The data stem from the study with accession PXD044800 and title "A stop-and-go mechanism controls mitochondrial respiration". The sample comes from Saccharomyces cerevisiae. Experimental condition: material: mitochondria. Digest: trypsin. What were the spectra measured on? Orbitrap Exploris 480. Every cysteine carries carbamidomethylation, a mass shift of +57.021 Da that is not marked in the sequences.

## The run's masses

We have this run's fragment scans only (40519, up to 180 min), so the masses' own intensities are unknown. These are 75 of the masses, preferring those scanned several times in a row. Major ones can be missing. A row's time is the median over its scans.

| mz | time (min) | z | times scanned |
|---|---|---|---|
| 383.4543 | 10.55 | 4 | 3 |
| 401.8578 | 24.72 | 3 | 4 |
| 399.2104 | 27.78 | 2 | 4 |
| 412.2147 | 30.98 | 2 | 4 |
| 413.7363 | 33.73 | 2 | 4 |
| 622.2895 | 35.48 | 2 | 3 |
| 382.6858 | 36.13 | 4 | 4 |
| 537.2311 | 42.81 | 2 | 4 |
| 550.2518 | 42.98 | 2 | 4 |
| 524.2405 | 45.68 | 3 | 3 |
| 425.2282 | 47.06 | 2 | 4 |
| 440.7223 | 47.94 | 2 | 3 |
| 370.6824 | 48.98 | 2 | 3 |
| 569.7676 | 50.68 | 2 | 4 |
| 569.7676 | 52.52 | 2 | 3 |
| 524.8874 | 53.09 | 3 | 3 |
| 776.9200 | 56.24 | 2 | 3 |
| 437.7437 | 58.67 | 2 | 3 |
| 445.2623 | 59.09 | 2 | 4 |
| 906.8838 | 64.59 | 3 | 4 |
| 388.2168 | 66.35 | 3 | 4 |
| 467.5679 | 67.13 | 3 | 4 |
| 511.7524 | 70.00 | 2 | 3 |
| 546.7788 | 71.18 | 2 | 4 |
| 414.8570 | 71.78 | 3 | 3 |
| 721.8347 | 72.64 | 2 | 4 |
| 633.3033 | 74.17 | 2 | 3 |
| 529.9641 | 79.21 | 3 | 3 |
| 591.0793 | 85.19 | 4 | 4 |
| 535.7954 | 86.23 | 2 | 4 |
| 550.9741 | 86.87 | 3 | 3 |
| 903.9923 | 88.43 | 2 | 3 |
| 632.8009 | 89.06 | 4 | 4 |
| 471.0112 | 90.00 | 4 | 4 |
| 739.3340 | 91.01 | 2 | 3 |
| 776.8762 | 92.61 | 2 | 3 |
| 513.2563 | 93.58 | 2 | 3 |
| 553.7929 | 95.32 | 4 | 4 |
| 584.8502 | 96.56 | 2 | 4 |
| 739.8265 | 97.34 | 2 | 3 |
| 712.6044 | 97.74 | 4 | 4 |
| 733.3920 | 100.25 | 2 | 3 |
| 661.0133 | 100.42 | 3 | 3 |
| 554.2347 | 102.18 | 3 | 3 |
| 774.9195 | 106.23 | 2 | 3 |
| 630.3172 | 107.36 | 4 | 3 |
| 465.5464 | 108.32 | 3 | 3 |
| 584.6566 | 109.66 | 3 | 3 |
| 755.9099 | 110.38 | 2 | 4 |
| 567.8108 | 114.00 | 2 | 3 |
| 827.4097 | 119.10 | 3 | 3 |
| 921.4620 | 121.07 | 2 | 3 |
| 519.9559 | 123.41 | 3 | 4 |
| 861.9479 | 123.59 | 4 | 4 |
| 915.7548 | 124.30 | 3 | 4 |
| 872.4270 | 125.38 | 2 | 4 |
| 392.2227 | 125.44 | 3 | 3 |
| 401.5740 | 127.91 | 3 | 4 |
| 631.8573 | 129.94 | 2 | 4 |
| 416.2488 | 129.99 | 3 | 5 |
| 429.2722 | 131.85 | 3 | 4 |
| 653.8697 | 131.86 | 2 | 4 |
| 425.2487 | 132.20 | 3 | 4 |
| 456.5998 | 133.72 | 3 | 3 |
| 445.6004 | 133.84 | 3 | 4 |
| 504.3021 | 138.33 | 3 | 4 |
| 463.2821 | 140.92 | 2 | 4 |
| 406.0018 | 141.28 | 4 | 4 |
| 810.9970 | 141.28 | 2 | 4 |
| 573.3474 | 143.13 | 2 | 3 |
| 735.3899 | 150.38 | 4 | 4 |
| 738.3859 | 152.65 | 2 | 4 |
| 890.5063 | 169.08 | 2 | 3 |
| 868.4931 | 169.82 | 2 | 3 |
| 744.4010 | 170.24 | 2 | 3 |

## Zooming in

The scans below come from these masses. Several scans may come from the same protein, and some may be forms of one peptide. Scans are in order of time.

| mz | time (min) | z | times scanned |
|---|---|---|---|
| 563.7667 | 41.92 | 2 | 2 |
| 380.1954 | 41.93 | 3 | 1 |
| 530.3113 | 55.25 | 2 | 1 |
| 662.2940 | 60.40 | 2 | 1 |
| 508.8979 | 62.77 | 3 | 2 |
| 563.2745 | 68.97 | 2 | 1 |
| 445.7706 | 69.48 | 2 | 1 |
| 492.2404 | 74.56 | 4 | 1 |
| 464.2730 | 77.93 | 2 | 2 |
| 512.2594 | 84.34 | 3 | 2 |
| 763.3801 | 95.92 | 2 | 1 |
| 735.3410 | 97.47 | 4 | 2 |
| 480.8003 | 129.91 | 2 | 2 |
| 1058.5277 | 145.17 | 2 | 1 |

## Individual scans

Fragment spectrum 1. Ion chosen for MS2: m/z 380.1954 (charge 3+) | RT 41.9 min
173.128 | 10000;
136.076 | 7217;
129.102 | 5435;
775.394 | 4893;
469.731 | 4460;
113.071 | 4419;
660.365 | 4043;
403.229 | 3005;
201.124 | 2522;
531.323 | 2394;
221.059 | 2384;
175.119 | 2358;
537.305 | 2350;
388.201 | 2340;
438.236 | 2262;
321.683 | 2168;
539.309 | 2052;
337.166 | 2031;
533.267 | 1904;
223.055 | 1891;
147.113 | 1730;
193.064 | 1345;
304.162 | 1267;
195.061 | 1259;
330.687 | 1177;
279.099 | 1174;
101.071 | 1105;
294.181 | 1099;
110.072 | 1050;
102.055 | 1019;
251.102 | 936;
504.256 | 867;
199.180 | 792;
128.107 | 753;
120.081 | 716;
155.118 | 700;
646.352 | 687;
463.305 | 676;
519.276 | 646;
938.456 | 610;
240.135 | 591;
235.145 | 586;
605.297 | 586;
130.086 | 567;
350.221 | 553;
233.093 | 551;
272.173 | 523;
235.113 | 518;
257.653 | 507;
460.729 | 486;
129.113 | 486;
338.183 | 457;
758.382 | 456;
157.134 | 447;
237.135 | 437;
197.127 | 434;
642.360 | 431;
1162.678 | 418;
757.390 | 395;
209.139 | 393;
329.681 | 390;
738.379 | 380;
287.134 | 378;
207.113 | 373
ID: TVYDEKVER, 99%
Peak labels: 175.119 -> y1 | 304.162 -> y2 | 403.229 -> y3 | 531.323 -> y4 | 660.365 -> y5 | 330.687 -> y5²⁺ | 775.394 -> y6 | 388.201 -> y6²⁺ | 938.456 -> y7 | 469.731 -> y7²⁺ | 201.124 -> b2 | 287.134 -> y2-NH3 | 257.653 -> y4-NH3²⁺ | 642.360 -> y5-H2O | 321.683 -> y5-H2O²⁺ | 757.390 -> y6-H2O | 460.729 -> y7-H2O²⁺ | 173.128 -> a2 | 251.102 -> int. YD-CO | 279.099 -> int. YD | 102.055 -> immonium E | 129.113 -> immonium R | 136.076 -> immonium Y

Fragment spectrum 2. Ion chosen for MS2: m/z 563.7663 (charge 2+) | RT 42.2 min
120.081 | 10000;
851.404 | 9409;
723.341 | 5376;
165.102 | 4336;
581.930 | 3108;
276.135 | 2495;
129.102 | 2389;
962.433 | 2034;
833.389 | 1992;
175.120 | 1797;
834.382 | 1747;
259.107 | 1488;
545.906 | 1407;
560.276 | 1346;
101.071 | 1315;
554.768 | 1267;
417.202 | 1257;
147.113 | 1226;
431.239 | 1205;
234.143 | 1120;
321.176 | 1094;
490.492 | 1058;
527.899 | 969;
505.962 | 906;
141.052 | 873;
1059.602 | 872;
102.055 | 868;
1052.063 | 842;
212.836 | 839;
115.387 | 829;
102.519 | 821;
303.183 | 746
ID: FQQYQ(deam)QQR, 95%
Peak labels: 175.120 -> y1 | 303.183 -> y2 | 431.239 -> y3 | 560.276 -> y4 | 723.341 -> y5 | 851.404 -> y6 | 276.135 -> b2 | 834.382 -> y6-NH3 | 962.433 -> y7-NH3 | 259.107 -> b2-NH3 | 554.768 -> parent-H2O²⁺ | 101.071 -> immonium Q | 120.081 -> immonium F

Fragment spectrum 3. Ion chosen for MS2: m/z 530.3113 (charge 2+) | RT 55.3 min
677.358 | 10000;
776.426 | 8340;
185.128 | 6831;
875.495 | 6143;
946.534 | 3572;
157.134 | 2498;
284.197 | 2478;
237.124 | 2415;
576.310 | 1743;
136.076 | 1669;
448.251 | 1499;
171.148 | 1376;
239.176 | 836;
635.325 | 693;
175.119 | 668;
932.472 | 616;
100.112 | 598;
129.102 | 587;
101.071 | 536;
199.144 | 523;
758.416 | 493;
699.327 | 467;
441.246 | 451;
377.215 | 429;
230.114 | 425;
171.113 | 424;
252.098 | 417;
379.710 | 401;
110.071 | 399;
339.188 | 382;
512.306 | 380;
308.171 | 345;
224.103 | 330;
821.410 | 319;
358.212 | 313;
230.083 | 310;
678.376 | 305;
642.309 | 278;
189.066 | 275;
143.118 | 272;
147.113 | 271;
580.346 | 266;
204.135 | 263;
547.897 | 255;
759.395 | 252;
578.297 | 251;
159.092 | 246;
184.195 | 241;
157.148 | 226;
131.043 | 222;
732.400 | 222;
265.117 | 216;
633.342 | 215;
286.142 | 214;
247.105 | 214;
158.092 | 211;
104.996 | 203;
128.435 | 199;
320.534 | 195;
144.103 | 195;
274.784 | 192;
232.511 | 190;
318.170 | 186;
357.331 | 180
ID: IAVVTQATTR, 99%
Peak labels: 175.119 -> y1 | 377.215 -> y3 | 448.251 -> y4 | 576.310 -> y5 | 677.358 -> y6 | 776.426 -> y7 | 875.495 -> y8 | 946.534 -> y9 | 185.128 -> b2 | 284.197 -> b3 | 158.092 -> y1-NH3 | 758.416 -> y7-H2O | 759.395 -> y7-NH3 | 379.710 -> y7-H2O²⁺ | 157.134 -> a2 | 143.118 -> int. AV-CO | 171.113 -> int. AV | 171.148 -> int. VV-CO | 199.144 -> int. VV | 230.114 -> int. TQ | 101.071 -> immonium Q

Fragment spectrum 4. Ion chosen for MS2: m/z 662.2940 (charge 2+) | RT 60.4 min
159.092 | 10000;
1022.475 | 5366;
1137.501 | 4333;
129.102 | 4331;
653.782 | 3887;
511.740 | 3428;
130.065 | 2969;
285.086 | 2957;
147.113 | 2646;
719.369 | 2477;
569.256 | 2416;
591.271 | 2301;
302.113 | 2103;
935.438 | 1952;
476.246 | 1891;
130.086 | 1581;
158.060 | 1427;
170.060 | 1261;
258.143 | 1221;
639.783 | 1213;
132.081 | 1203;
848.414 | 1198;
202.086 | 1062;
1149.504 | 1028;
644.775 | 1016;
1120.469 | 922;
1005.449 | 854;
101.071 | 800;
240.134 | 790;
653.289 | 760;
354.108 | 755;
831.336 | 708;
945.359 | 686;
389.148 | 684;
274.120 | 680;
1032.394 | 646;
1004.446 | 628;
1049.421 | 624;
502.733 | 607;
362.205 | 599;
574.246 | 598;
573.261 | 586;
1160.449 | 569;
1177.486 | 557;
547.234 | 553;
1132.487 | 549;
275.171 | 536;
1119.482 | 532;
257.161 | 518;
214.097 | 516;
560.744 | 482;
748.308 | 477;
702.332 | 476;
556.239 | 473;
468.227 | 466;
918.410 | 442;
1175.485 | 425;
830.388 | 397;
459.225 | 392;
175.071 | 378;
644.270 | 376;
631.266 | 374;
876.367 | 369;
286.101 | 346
ID: WDSSEKDNSQK, 99%
Peak labels: 147.113 -> y1 | 275.171 -> y2 | 362.205 -> y3 | 476.246 -> y4 | 591.271 -> y5 | 719.369 -> y6 | 848.414 -> y7 | 935.438 -> y8 | 468.227 -> y8²⁺ | 1022.475 -> y9 | 511.740 -> y9²⁺ | 1137.501 -> y10 | 569.256 -> y10²⁺ | 302.113 -> b2 | 389.148 -> b3 | 1049.421 -> b9 | 1177.486 -> b10 | 129.102 -> y1-H2O | 130.086 -> y1-NH3 | 257.161 -> y2-H2O | 258.143 -> y2-NH3 | 459.225 -> y4-NH3 | 573.261 -> y5-H2O | 574.246 -> y5-NH3 | 702.332 -> y6-NH3 | 830.388 -> y7-H2O | 918.410 -> y8-NH3 | 1004.446 -> y9-H2O | 1005.449 -> y9-NH3 | 502.733 -> y9-H2O²⁺ | 1119.482 -> y10-H2O | 1120.469 -> y10-NH3 | 560.744 -> y10-NH3²⁺ | 945.359 -> b8-NH3 | 1032.394 -> b9-NH3 | 1160.449 -> b10-NH3 | 274.120 -> a2 | 653.289 -> parent-H2O²⁺ | 653.782 -> parent-NH3²⁺ | 175.071 -> int. SS | 101.071 -> immonium Q | 159.092 -> immonium W

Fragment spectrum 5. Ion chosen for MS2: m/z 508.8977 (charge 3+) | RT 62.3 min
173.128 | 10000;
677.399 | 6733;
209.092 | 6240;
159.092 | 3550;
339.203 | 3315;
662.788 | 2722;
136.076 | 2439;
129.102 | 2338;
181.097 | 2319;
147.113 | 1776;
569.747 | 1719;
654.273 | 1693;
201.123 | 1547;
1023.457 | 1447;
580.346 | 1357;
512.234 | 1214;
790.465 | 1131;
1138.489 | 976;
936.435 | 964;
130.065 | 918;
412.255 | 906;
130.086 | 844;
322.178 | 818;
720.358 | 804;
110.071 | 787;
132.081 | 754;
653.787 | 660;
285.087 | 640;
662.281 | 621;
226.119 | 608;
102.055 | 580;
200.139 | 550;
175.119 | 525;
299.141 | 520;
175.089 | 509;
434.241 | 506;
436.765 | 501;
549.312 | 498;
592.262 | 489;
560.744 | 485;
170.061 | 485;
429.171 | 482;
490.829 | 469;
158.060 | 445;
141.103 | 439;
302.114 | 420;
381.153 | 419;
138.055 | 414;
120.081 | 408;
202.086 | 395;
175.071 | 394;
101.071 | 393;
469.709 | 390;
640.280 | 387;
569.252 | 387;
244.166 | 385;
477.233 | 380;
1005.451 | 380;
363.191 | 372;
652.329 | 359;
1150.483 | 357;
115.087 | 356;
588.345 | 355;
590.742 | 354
ID: SLWDSSEKDNSQ(deam)K, 85%; SLWDSSEKDN(deam)SQK, 10%
The site of the modification is ambiguous.
Peak labels (best match): 147.113 -> y1 | 363.191 -> y3 | 477.233 -> y4 | 592.262 -> y5 | 720.358 -> y6 | 936.435 -> y8 | 1023.457 -> y9 | 512.234 -> y9²⁺ | 1138.489 -> y10 | 569.747 -> y10²⁺ | 662.788 -> y11²⁺ | 201.123 -> b2 | 129.102 -> y1-H2O | 130.086 -> y1-NH3 | 1005.451 -> y9-H2O | 560.744 -> y10-H2O²⁺ | 653.787 -> y11-H2O²⁺ | 654.273 -> y11-NH3²⁺ | 173.128 -> a2 | 175.071 -> int. SS | 302.114 -> int. WD | 102.055 -> immonium E | 159.092 -> immonium W

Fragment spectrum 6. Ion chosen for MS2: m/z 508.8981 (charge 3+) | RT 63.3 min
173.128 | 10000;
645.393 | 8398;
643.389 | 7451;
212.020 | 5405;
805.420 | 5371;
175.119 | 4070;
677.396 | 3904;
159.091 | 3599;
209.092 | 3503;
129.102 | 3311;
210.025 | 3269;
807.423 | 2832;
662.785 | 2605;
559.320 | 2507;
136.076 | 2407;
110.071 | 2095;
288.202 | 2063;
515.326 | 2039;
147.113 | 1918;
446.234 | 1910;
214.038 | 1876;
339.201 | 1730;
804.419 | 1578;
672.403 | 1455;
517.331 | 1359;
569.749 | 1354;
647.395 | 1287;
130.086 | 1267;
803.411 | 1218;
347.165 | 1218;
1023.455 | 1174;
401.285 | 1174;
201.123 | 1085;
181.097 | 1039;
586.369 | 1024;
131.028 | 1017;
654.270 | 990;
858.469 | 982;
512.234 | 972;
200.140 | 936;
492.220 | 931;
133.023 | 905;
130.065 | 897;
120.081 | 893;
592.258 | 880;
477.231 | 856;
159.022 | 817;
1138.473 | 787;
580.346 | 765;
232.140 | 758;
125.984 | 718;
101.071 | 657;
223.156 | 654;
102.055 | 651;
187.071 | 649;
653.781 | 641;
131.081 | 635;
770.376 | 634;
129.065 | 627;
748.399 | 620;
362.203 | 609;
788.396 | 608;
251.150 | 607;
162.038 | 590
The same precursor as scan 5. A modification may sit on another residue here, which would move the fragments between the two sites. The peaks in common include that scan's y1, y4, y5, y9, y9²⁺, y10, y10²⁺ and y11²⁺.
ID: SLWDSSEKDN(deam)SQK, 95%; SLWDSSEKDNSQ(deam)K, 5%
The site of the modification is ambiguous.
Peak labels (best match): 147.113 -> y1 | 362.203 -> y3 | 477.231 -> y4 | 592.258 -> y5 | 1023.455 -> y9 | 512.234 -> y9²⁺ | 1138.473 -> y10 | 569.749 -> y10²⁺ | 662.785 -> y11²⁺ | 201.123 -> b2 | 129.102 -> y1-H2O | 130.086 -> y1-NH3 | 653.781 -> y11-H2O²⁺ | 654.270 -> y11-NH3²⁺ | 173.128 -> a2 | 101.071 -> immonium Q | 102.055 -> immonium E | 159.091 -> immonium W

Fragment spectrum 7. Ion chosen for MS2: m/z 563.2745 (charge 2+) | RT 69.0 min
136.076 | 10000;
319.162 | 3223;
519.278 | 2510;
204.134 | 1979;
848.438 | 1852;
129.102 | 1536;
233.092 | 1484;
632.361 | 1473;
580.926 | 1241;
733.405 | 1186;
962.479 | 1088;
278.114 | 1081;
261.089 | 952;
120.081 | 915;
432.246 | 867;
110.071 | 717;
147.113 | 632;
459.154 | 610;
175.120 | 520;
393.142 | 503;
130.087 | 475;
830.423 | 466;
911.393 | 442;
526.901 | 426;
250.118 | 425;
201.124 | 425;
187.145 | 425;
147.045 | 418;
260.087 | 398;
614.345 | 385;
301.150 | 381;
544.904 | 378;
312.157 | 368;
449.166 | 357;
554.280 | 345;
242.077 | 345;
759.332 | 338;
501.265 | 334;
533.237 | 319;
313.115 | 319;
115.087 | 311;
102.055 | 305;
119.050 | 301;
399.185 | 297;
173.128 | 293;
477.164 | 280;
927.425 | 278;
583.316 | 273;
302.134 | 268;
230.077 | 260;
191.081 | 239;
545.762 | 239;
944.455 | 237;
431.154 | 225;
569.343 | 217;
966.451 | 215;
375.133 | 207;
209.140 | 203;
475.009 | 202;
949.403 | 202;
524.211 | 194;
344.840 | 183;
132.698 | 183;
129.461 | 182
ID: YNDTISLN(deam)GK, 99%
Peak labels: 147.113 -> y1 | 204.134 -> y2 | 319.162 -> y3 | 432.246 -> y4 | 519.278 -> y5 | 632.361 -> y6 | 733.405 -> y7 | 848.438 -> y8 | 962.479 -> y9 | 278.114 -> b2 | 393.142 -> b3 | 129.102 -> y1-H2O | 130.087 -> y1-NH3 | 301.150 -> y3-H2O | 302.134 -> y3-NH3 | 501.265 -> y5-H2O | 830.423 -> y8-H2O | 261.089 -> b2-NH3 | 375.133 -> b3-H2O | 477.164 -> b4-NH3 | 250.118 -> a2 | 173.128 -> int. IS-CO | 201.124 -> int. IS | 230.077 -> int. ND | 136.076 -> immonium Y

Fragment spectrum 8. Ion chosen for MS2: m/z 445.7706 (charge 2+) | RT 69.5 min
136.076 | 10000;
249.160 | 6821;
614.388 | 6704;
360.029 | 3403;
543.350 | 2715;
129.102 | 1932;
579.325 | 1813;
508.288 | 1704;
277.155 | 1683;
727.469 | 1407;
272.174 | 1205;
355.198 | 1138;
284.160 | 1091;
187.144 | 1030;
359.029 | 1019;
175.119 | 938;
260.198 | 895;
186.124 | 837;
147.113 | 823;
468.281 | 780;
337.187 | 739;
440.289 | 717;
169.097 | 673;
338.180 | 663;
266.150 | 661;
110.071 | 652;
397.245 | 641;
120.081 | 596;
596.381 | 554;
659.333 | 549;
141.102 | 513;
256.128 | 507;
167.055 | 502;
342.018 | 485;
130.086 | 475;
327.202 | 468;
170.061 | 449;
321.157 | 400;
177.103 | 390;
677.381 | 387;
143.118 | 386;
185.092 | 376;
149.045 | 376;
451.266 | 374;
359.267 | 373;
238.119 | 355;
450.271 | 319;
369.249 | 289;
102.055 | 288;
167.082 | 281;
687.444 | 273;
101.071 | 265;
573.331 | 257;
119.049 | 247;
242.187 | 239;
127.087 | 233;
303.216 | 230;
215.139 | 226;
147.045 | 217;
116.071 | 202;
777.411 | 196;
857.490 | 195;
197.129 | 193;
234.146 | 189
ID: YIAPSVIK, 99%
Peak labels: 147.113 -> y1 | 260.198 -> y2 | 359.267 -> y3 | 543.350 -> y5 | 614.388 -> y6 | 727.469 -> y7 | 277.155 -> b2 | 129.102 -> y1-H2O | 130.086 -> y1-NH3 | 242.187 -> y2-H2O | 215.139 -> y4-NH3²⁺ | 596.381 -> y6-H2O | 249.160 -> a2 | 141.102 -> int. AP-CO | 167.082 -> int. PS-H2O | 169.097 -> int. AP | 185.092 -> int. PS | 238.119 -> int. APS-H2O | 256.128 -> int. APS | 266.150 -> int. PSV-H2O | 284.160 -> int. PSV | 355.198 -> int. APSV | 397.245 -> int. PSVI | 136.076 -> immonium Y

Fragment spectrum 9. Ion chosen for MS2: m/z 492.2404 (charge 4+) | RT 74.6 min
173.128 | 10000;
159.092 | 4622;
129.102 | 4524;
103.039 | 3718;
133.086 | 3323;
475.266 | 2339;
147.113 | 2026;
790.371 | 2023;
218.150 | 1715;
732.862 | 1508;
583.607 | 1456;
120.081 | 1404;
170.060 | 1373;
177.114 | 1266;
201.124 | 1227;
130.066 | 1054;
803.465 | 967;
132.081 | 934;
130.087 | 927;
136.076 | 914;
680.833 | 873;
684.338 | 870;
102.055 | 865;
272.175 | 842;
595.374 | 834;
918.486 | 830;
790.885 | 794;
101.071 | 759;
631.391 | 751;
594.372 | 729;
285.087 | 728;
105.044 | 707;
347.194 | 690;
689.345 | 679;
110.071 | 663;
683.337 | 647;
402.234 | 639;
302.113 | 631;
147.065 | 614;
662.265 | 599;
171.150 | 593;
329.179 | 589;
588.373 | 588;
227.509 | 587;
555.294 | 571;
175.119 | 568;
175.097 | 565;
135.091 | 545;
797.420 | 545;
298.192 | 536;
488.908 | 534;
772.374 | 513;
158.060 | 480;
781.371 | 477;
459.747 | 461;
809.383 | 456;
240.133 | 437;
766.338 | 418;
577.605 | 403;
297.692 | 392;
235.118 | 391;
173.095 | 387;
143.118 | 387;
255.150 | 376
Relative to scan 6, this peptide measures about 441.26 Da heavier. Shared peaks include scan 6's b2 and y1. Moved by the same mass, divided by the ion's charge: that scan's y3 to 803.465 (y7 here), y4 to 918.486 (y8 here), y9²⁺ to 732.862 (y13²⁺ here), y10²⁺ to 790.371 (y14²⁺ here).
ID: SLWDSSEKDN(deam)SQKIEAK, 98%
Peak labels: 147.113 -> y1 | 218.150 -> y2 | 347.194 -> y3 | 588.373 -> y5 | 803.465 -> y7 | 402.234 -> y7²⁺ | 918.486 -> y8 | 459.747 -> y8²⁺ | 689.345 -> y12²⁺ | 732.862 -> y13²⁺ | 488.908 -> y13³⁺ | 790.371 -> y14²⁺ | 201.124 -> b2 | 583.607 -> b15³⁺ | 129.102 -> y1-H2O | 130.087 -> y1-NH3 | 329.179 -> y3-H2O | 680.833 -> y12-NH3²⁺ | 781.371 -> y14-H2O²⁺ | 173.128 -> a2 | 302.113 -> int. WD | 101.071 -> immonium Q | 102.055 -> immonium E | 159.092 -> immonium W

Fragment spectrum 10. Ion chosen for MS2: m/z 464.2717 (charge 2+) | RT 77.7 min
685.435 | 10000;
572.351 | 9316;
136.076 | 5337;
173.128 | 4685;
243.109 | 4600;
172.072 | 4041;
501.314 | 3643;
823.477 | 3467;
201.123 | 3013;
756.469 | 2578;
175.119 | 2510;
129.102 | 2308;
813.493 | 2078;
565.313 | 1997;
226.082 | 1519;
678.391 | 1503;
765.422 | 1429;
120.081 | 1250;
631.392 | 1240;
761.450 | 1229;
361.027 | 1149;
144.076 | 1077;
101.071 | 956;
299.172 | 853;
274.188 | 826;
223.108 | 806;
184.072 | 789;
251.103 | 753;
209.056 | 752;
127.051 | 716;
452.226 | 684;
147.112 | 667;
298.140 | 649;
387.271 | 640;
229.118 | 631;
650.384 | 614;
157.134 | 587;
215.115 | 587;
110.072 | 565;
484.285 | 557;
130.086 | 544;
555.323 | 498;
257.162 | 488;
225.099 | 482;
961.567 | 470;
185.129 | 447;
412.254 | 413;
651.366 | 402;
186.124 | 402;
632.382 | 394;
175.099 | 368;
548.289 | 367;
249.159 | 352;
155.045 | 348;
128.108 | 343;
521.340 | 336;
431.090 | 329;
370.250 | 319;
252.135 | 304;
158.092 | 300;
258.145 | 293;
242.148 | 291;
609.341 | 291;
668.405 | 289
ID: NGALANLVR, 99%
Peak labels: 175.119 -> y1 | 274.188 -> y2 | 387.271 -> y3 | 501.314 -> y4 | 572.351 -> y5 | 685.435 -> y6 | 756.469 -> y7 | 813.493 -> y8 | 172.072 -> b2 | 243.109 -> b3 | 158.092 -> y1-NH3 | 257.162 -> y2-NH3 | 484.285 -> y4-NH3 | 555.323 -> y5-NH3 | 668.405 -> y6-NH3 | 155.045 -> b2-NH3 | 225.099 -> b3-H2O | 226.082 -> b3-NH3 | 144.076 -> a2 | 215.115 -> a3 | 157.134 -> int. AL-CO | 185.129 -> int. AL | 242.148 -> int. GAL | 299.172 -> int. LAN | 412.254 -> int. LANL

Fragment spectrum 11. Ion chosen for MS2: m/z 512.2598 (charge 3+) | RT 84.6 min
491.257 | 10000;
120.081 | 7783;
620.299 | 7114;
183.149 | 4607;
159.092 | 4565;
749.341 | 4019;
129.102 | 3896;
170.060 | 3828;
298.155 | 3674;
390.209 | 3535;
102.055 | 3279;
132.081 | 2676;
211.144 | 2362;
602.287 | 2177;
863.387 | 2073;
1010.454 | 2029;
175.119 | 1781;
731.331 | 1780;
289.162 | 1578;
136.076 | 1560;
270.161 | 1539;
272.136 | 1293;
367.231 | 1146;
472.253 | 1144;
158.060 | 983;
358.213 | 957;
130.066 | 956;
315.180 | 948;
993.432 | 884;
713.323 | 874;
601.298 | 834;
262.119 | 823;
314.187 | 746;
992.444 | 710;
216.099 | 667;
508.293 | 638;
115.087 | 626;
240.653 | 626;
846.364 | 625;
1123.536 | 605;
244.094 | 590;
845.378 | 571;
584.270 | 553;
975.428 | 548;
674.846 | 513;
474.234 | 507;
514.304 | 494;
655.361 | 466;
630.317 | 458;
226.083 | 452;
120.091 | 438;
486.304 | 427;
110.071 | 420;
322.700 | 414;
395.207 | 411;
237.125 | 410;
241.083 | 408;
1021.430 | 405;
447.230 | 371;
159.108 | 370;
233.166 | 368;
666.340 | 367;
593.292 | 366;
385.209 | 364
ID: WKPIFNEETTNR, 99%
Peak labels: 175.119 -> y1 | 289.162 -> y2 | 390.209 -> y3 | 491.257 -> y4 | 620.299 -> y5 | 749.341 -> y6 | 863.387 -> y7 | 1010.454 -> y8 | 1123.536 -> y9 | 674.846 -> y11²⁺ | 315.180 -> b2 | 272.136 -> y2-NH3 | 474.234 -> y4-NH3 | 237.125 -> y4-H2O²⁺ | 602.287 -> y5-H2O | 731.331 -> y6-H2O | 845.378 -> y7-H2O | 846.364 -> y7-NH3 | 992.444 -> y8-H2O | 993.432 -> y8-NH3 | 298.155 -> b2-NH3 | 395.207 -> b3-NH3 | 508.293 -> b4-NH3 | 655.361 -> b5-NH3 | 385.209 -> b6-NH3²⁺ | 183.149 -> int. PI-CO | 211.144 -> int. PI | 216.099 -> int. TN | 226.083 -> int. NE-H2O | 244.094 -> int. NE | 262.119 -> int. FN | 358.213 -> int. PIF | 472.253 -> int. PIFN | 486.304 -> int. KPIF | 601.298 -> int. PIFNE | 102.055 -> immonium E | 120.081 -> immonium F | 159.092 -> immonium W

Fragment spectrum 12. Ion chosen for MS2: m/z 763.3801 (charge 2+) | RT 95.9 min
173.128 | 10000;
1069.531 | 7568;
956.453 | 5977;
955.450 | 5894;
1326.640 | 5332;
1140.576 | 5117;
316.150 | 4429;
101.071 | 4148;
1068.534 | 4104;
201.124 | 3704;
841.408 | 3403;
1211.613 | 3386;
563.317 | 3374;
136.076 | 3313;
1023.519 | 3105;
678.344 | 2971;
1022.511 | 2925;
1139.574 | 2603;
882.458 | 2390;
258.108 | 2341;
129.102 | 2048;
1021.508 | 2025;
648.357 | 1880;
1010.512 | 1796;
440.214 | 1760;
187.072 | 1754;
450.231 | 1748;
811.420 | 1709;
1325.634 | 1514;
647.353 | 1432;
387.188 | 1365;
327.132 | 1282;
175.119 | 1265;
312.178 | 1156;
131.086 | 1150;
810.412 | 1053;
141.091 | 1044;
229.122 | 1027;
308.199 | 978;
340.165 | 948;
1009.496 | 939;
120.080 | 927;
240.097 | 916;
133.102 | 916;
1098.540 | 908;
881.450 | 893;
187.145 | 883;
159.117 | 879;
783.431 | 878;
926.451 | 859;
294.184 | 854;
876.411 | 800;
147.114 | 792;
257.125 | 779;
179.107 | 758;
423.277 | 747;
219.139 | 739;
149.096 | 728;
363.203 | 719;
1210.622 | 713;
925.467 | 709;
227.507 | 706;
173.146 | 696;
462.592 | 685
ID: SIDAALNYDISTSR, 99%
Peak labels: 175.119 -> y1 | 363.203 -> y3 | 450.231 -> y4 | 563.317 -> y5 | 678.344 -> y6 | 841.408 -> y7 | 955.450 -> y8 | 1068.534 -> y9 | 1139.574 -> y10 | 1325.634 -> y12 | 201.124 -> b2 | 316.150 -> b3 | 387.188 -> b4 | 440.214 -> b5-H2O | 173.128 -> a2 | 258.108 -> int. DAA | 136.076 -> immonium Y | 956.453 -> y8 13C

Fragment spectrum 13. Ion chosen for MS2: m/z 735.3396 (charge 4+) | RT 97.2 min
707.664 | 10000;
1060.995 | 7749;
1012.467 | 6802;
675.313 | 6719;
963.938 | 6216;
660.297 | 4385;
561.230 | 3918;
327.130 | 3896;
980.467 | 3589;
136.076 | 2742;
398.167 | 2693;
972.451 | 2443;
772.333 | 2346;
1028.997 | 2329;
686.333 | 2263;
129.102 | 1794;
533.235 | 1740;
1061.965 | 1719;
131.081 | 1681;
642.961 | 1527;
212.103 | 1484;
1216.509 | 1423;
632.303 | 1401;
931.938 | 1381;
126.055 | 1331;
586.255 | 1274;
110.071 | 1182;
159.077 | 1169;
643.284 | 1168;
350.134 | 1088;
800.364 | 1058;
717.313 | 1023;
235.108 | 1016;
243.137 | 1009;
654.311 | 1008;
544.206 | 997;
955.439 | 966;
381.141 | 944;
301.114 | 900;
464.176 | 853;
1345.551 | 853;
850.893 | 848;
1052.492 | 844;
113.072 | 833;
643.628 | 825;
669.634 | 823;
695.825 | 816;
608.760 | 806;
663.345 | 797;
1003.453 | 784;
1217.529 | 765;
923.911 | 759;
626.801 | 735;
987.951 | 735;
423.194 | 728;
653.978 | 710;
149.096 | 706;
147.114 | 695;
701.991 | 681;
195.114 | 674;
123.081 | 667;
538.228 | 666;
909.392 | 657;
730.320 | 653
ID: GTPNDAYVPPPENKLEGSYHWYM(ox)EK, 99%
Peak labels: 147.114 -> y1 | 423.194 -> y3 | 586.255 -> y4 | 772.333 -> y5 | 909.392 -> y6 | 1216.509 -> y9 | 608.760 -> y9²⁺ | 1345.551 -> y10 | 850.893 -> y13²⁺ | 963.938 -> y15²⁺ | 642.961 -> y15³⁺ | 675.313 -> y16³⁺ | 1060.995 -> y17²⁺ | 707.664 -> y17³⁺ | 695.825 -> y23⁴⁺ | 159.077 -> b2 | 1012.467 -> b10 | 129.102 -> y1-H2O | 931.938 -> y15-CH4SO²⁺ | 1003.453 -> y16-H2O²⁺ | 1028.997 -> y17-CH4SO²⁺ | 538.228 -> b6-H2O | 800.364 -> b8-H2O | 131.081 -> a2 | 195.114 -> int. PP | 212.103 -> int. PN | 235.108 -> int. AY | 301.114 -> int. NDA | 327.130 -> int. PND | 350.134 -> int. DAY | 398.167 -> int. PNDA | 464.176 -> int. NDAY | 561.230 -> int. PNDAY | 660.297 -> int. PNDAYV | 663.345 -> int. PPPENK | 110.071 -> immonium H | 136.076 -> immonium Y

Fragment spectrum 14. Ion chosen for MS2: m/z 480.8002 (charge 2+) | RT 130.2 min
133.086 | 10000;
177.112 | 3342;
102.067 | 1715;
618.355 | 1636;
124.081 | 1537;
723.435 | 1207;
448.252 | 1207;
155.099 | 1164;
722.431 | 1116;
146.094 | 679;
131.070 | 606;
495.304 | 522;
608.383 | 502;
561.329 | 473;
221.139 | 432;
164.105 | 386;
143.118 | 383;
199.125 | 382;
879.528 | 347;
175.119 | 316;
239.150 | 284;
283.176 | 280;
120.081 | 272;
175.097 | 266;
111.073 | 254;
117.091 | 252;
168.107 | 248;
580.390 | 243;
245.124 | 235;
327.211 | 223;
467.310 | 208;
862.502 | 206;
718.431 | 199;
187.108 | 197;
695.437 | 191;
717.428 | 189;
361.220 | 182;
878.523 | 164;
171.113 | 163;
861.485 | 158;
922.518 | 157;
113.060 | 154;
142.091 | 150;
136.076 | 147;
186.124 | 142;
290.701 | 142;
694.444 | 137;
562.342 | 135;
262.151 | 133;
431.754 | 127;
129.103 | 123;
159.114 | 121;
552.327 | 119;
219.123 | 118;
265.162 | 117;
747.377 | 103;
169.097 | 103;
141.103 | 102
ID: unidentified

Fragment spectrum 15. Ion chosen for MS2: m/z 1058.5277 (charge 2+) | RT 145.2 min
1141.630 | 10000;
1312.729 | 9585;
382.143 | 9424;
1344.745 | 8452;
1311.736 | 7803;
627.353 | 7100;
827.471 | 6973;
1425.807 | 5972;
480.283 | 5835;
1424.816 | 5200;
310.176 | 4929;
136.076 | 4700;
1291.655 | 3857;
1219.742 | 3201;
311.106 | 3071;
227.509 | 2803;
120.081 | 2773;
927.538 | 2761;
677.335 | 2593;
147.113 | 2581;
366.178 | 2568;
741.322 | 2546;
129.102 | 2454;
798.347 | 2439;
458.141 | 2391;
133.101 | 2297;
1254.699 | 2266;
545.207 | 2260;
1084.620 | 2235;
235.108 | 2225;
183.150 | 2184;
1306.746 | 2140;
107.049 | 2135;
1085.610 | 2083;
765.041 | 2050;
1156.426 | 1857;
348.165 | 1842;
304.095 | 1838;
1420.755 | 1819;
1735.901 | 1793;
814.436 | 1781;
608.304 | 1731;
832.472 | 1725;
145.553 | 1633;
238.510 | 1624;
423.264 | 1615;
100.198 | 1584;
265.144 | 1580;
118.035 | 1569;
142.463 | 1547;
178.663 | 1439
ID: YAM(ox)YM(ox)LGLGSAVSLFGIYK, 99%
Peak labels: 147.113 -> y1 | 310.176 -> y2 | 423.264 -> y3 | 480.283 -> y4 | 627.353 -> y5 | 827.471 -> y7 | 1084.620 -> y10 | 1141.630 -> y11 | 1254.699 -> y12 | 1311.736 -> y13 | 1424.816 -> y14 | 235.108 -> b2 | 382.143 -> b3 | 545.207 -> b4 | 129.102 -> y1-H2O | 798.347 -> b7-CH4SO | 311.106 -> int. M(ox)Y | 458.141 -> int. M(ox)YM(ox) | 120.081 -> immonium F | 136.076 -> immonium Y | 1312.729 -> y13 13C | 1425.807 -> y14 13C

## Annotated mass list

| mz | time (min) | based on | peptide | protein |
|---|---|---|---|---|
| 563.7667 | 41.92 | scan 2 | FQQYQ(deam)QQR | PCP1 |
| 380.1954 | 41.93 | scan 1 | TVYDEKVER | MCP2 |
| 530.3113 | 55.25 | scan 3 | IAVVTQATTR | MCP2 |
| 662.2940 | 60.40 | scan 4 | WDSSEKDNSQK | SDH4 |
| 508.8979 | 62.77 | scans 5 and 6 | SLWDSSEKDN(deam)SQK (site uncertain) | SDH4 |
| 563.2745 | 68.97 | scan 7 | YNDTISLN(deam)GK | PNT1 |
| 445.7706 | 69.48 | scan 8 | YIAPSVIK | PNT1 |
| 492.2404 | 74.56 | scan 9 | SLWDSSEKDN(deam)SQKIEAK | SDH4 |
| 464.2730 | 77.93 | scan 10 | NGALANLVR | PNT1 |
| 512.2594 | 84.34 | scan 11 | WKPIFNEETTNR | PCP1 |
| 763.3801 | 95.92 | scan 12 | SIDAALNYDISTSR | MCP2 |
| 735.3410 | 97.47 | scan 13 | GTPNDAYVPPPENKLEGSYHWYM(ox)EK | SDH4 |
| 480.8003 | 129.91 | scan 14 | unassigned | - |
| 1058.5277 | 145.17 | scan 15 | YAM(ox)YM(ox)LGLGSAVSLFGIYK | SDH4 |

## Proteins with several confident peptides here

- Scans 1, 3 and 12: 3 peptides of ABC1 family protein MCP2 (MCP2, Q06567). These scans cover residues 69-78, 429-442 and 511-519 of its 569 residues.
- Scans 2 and 11: 2 peptides of Rhomboid protein 1, mitochondrial (PCP1, P53259). These scans cover residues 76-87 and 94-101 of its 346 residues.
- Scans 4, 5, 6, 9, 13 and 15: 5 peptides of Succinate dehydrogenase [ubiquinone] cytochrome b small subunit, mitochondrial (SDH4, P37298). These scans cover residues 49-73, 132-150 and 164-180 of its 181 residues.
- Scans 7, 8 and 10: 3 peptides of Pentamidine resistance factor, mitochondrial (PNT1, P38969). These scans cover residues 11-18, 142-150 and 386-395 of its 423 residues.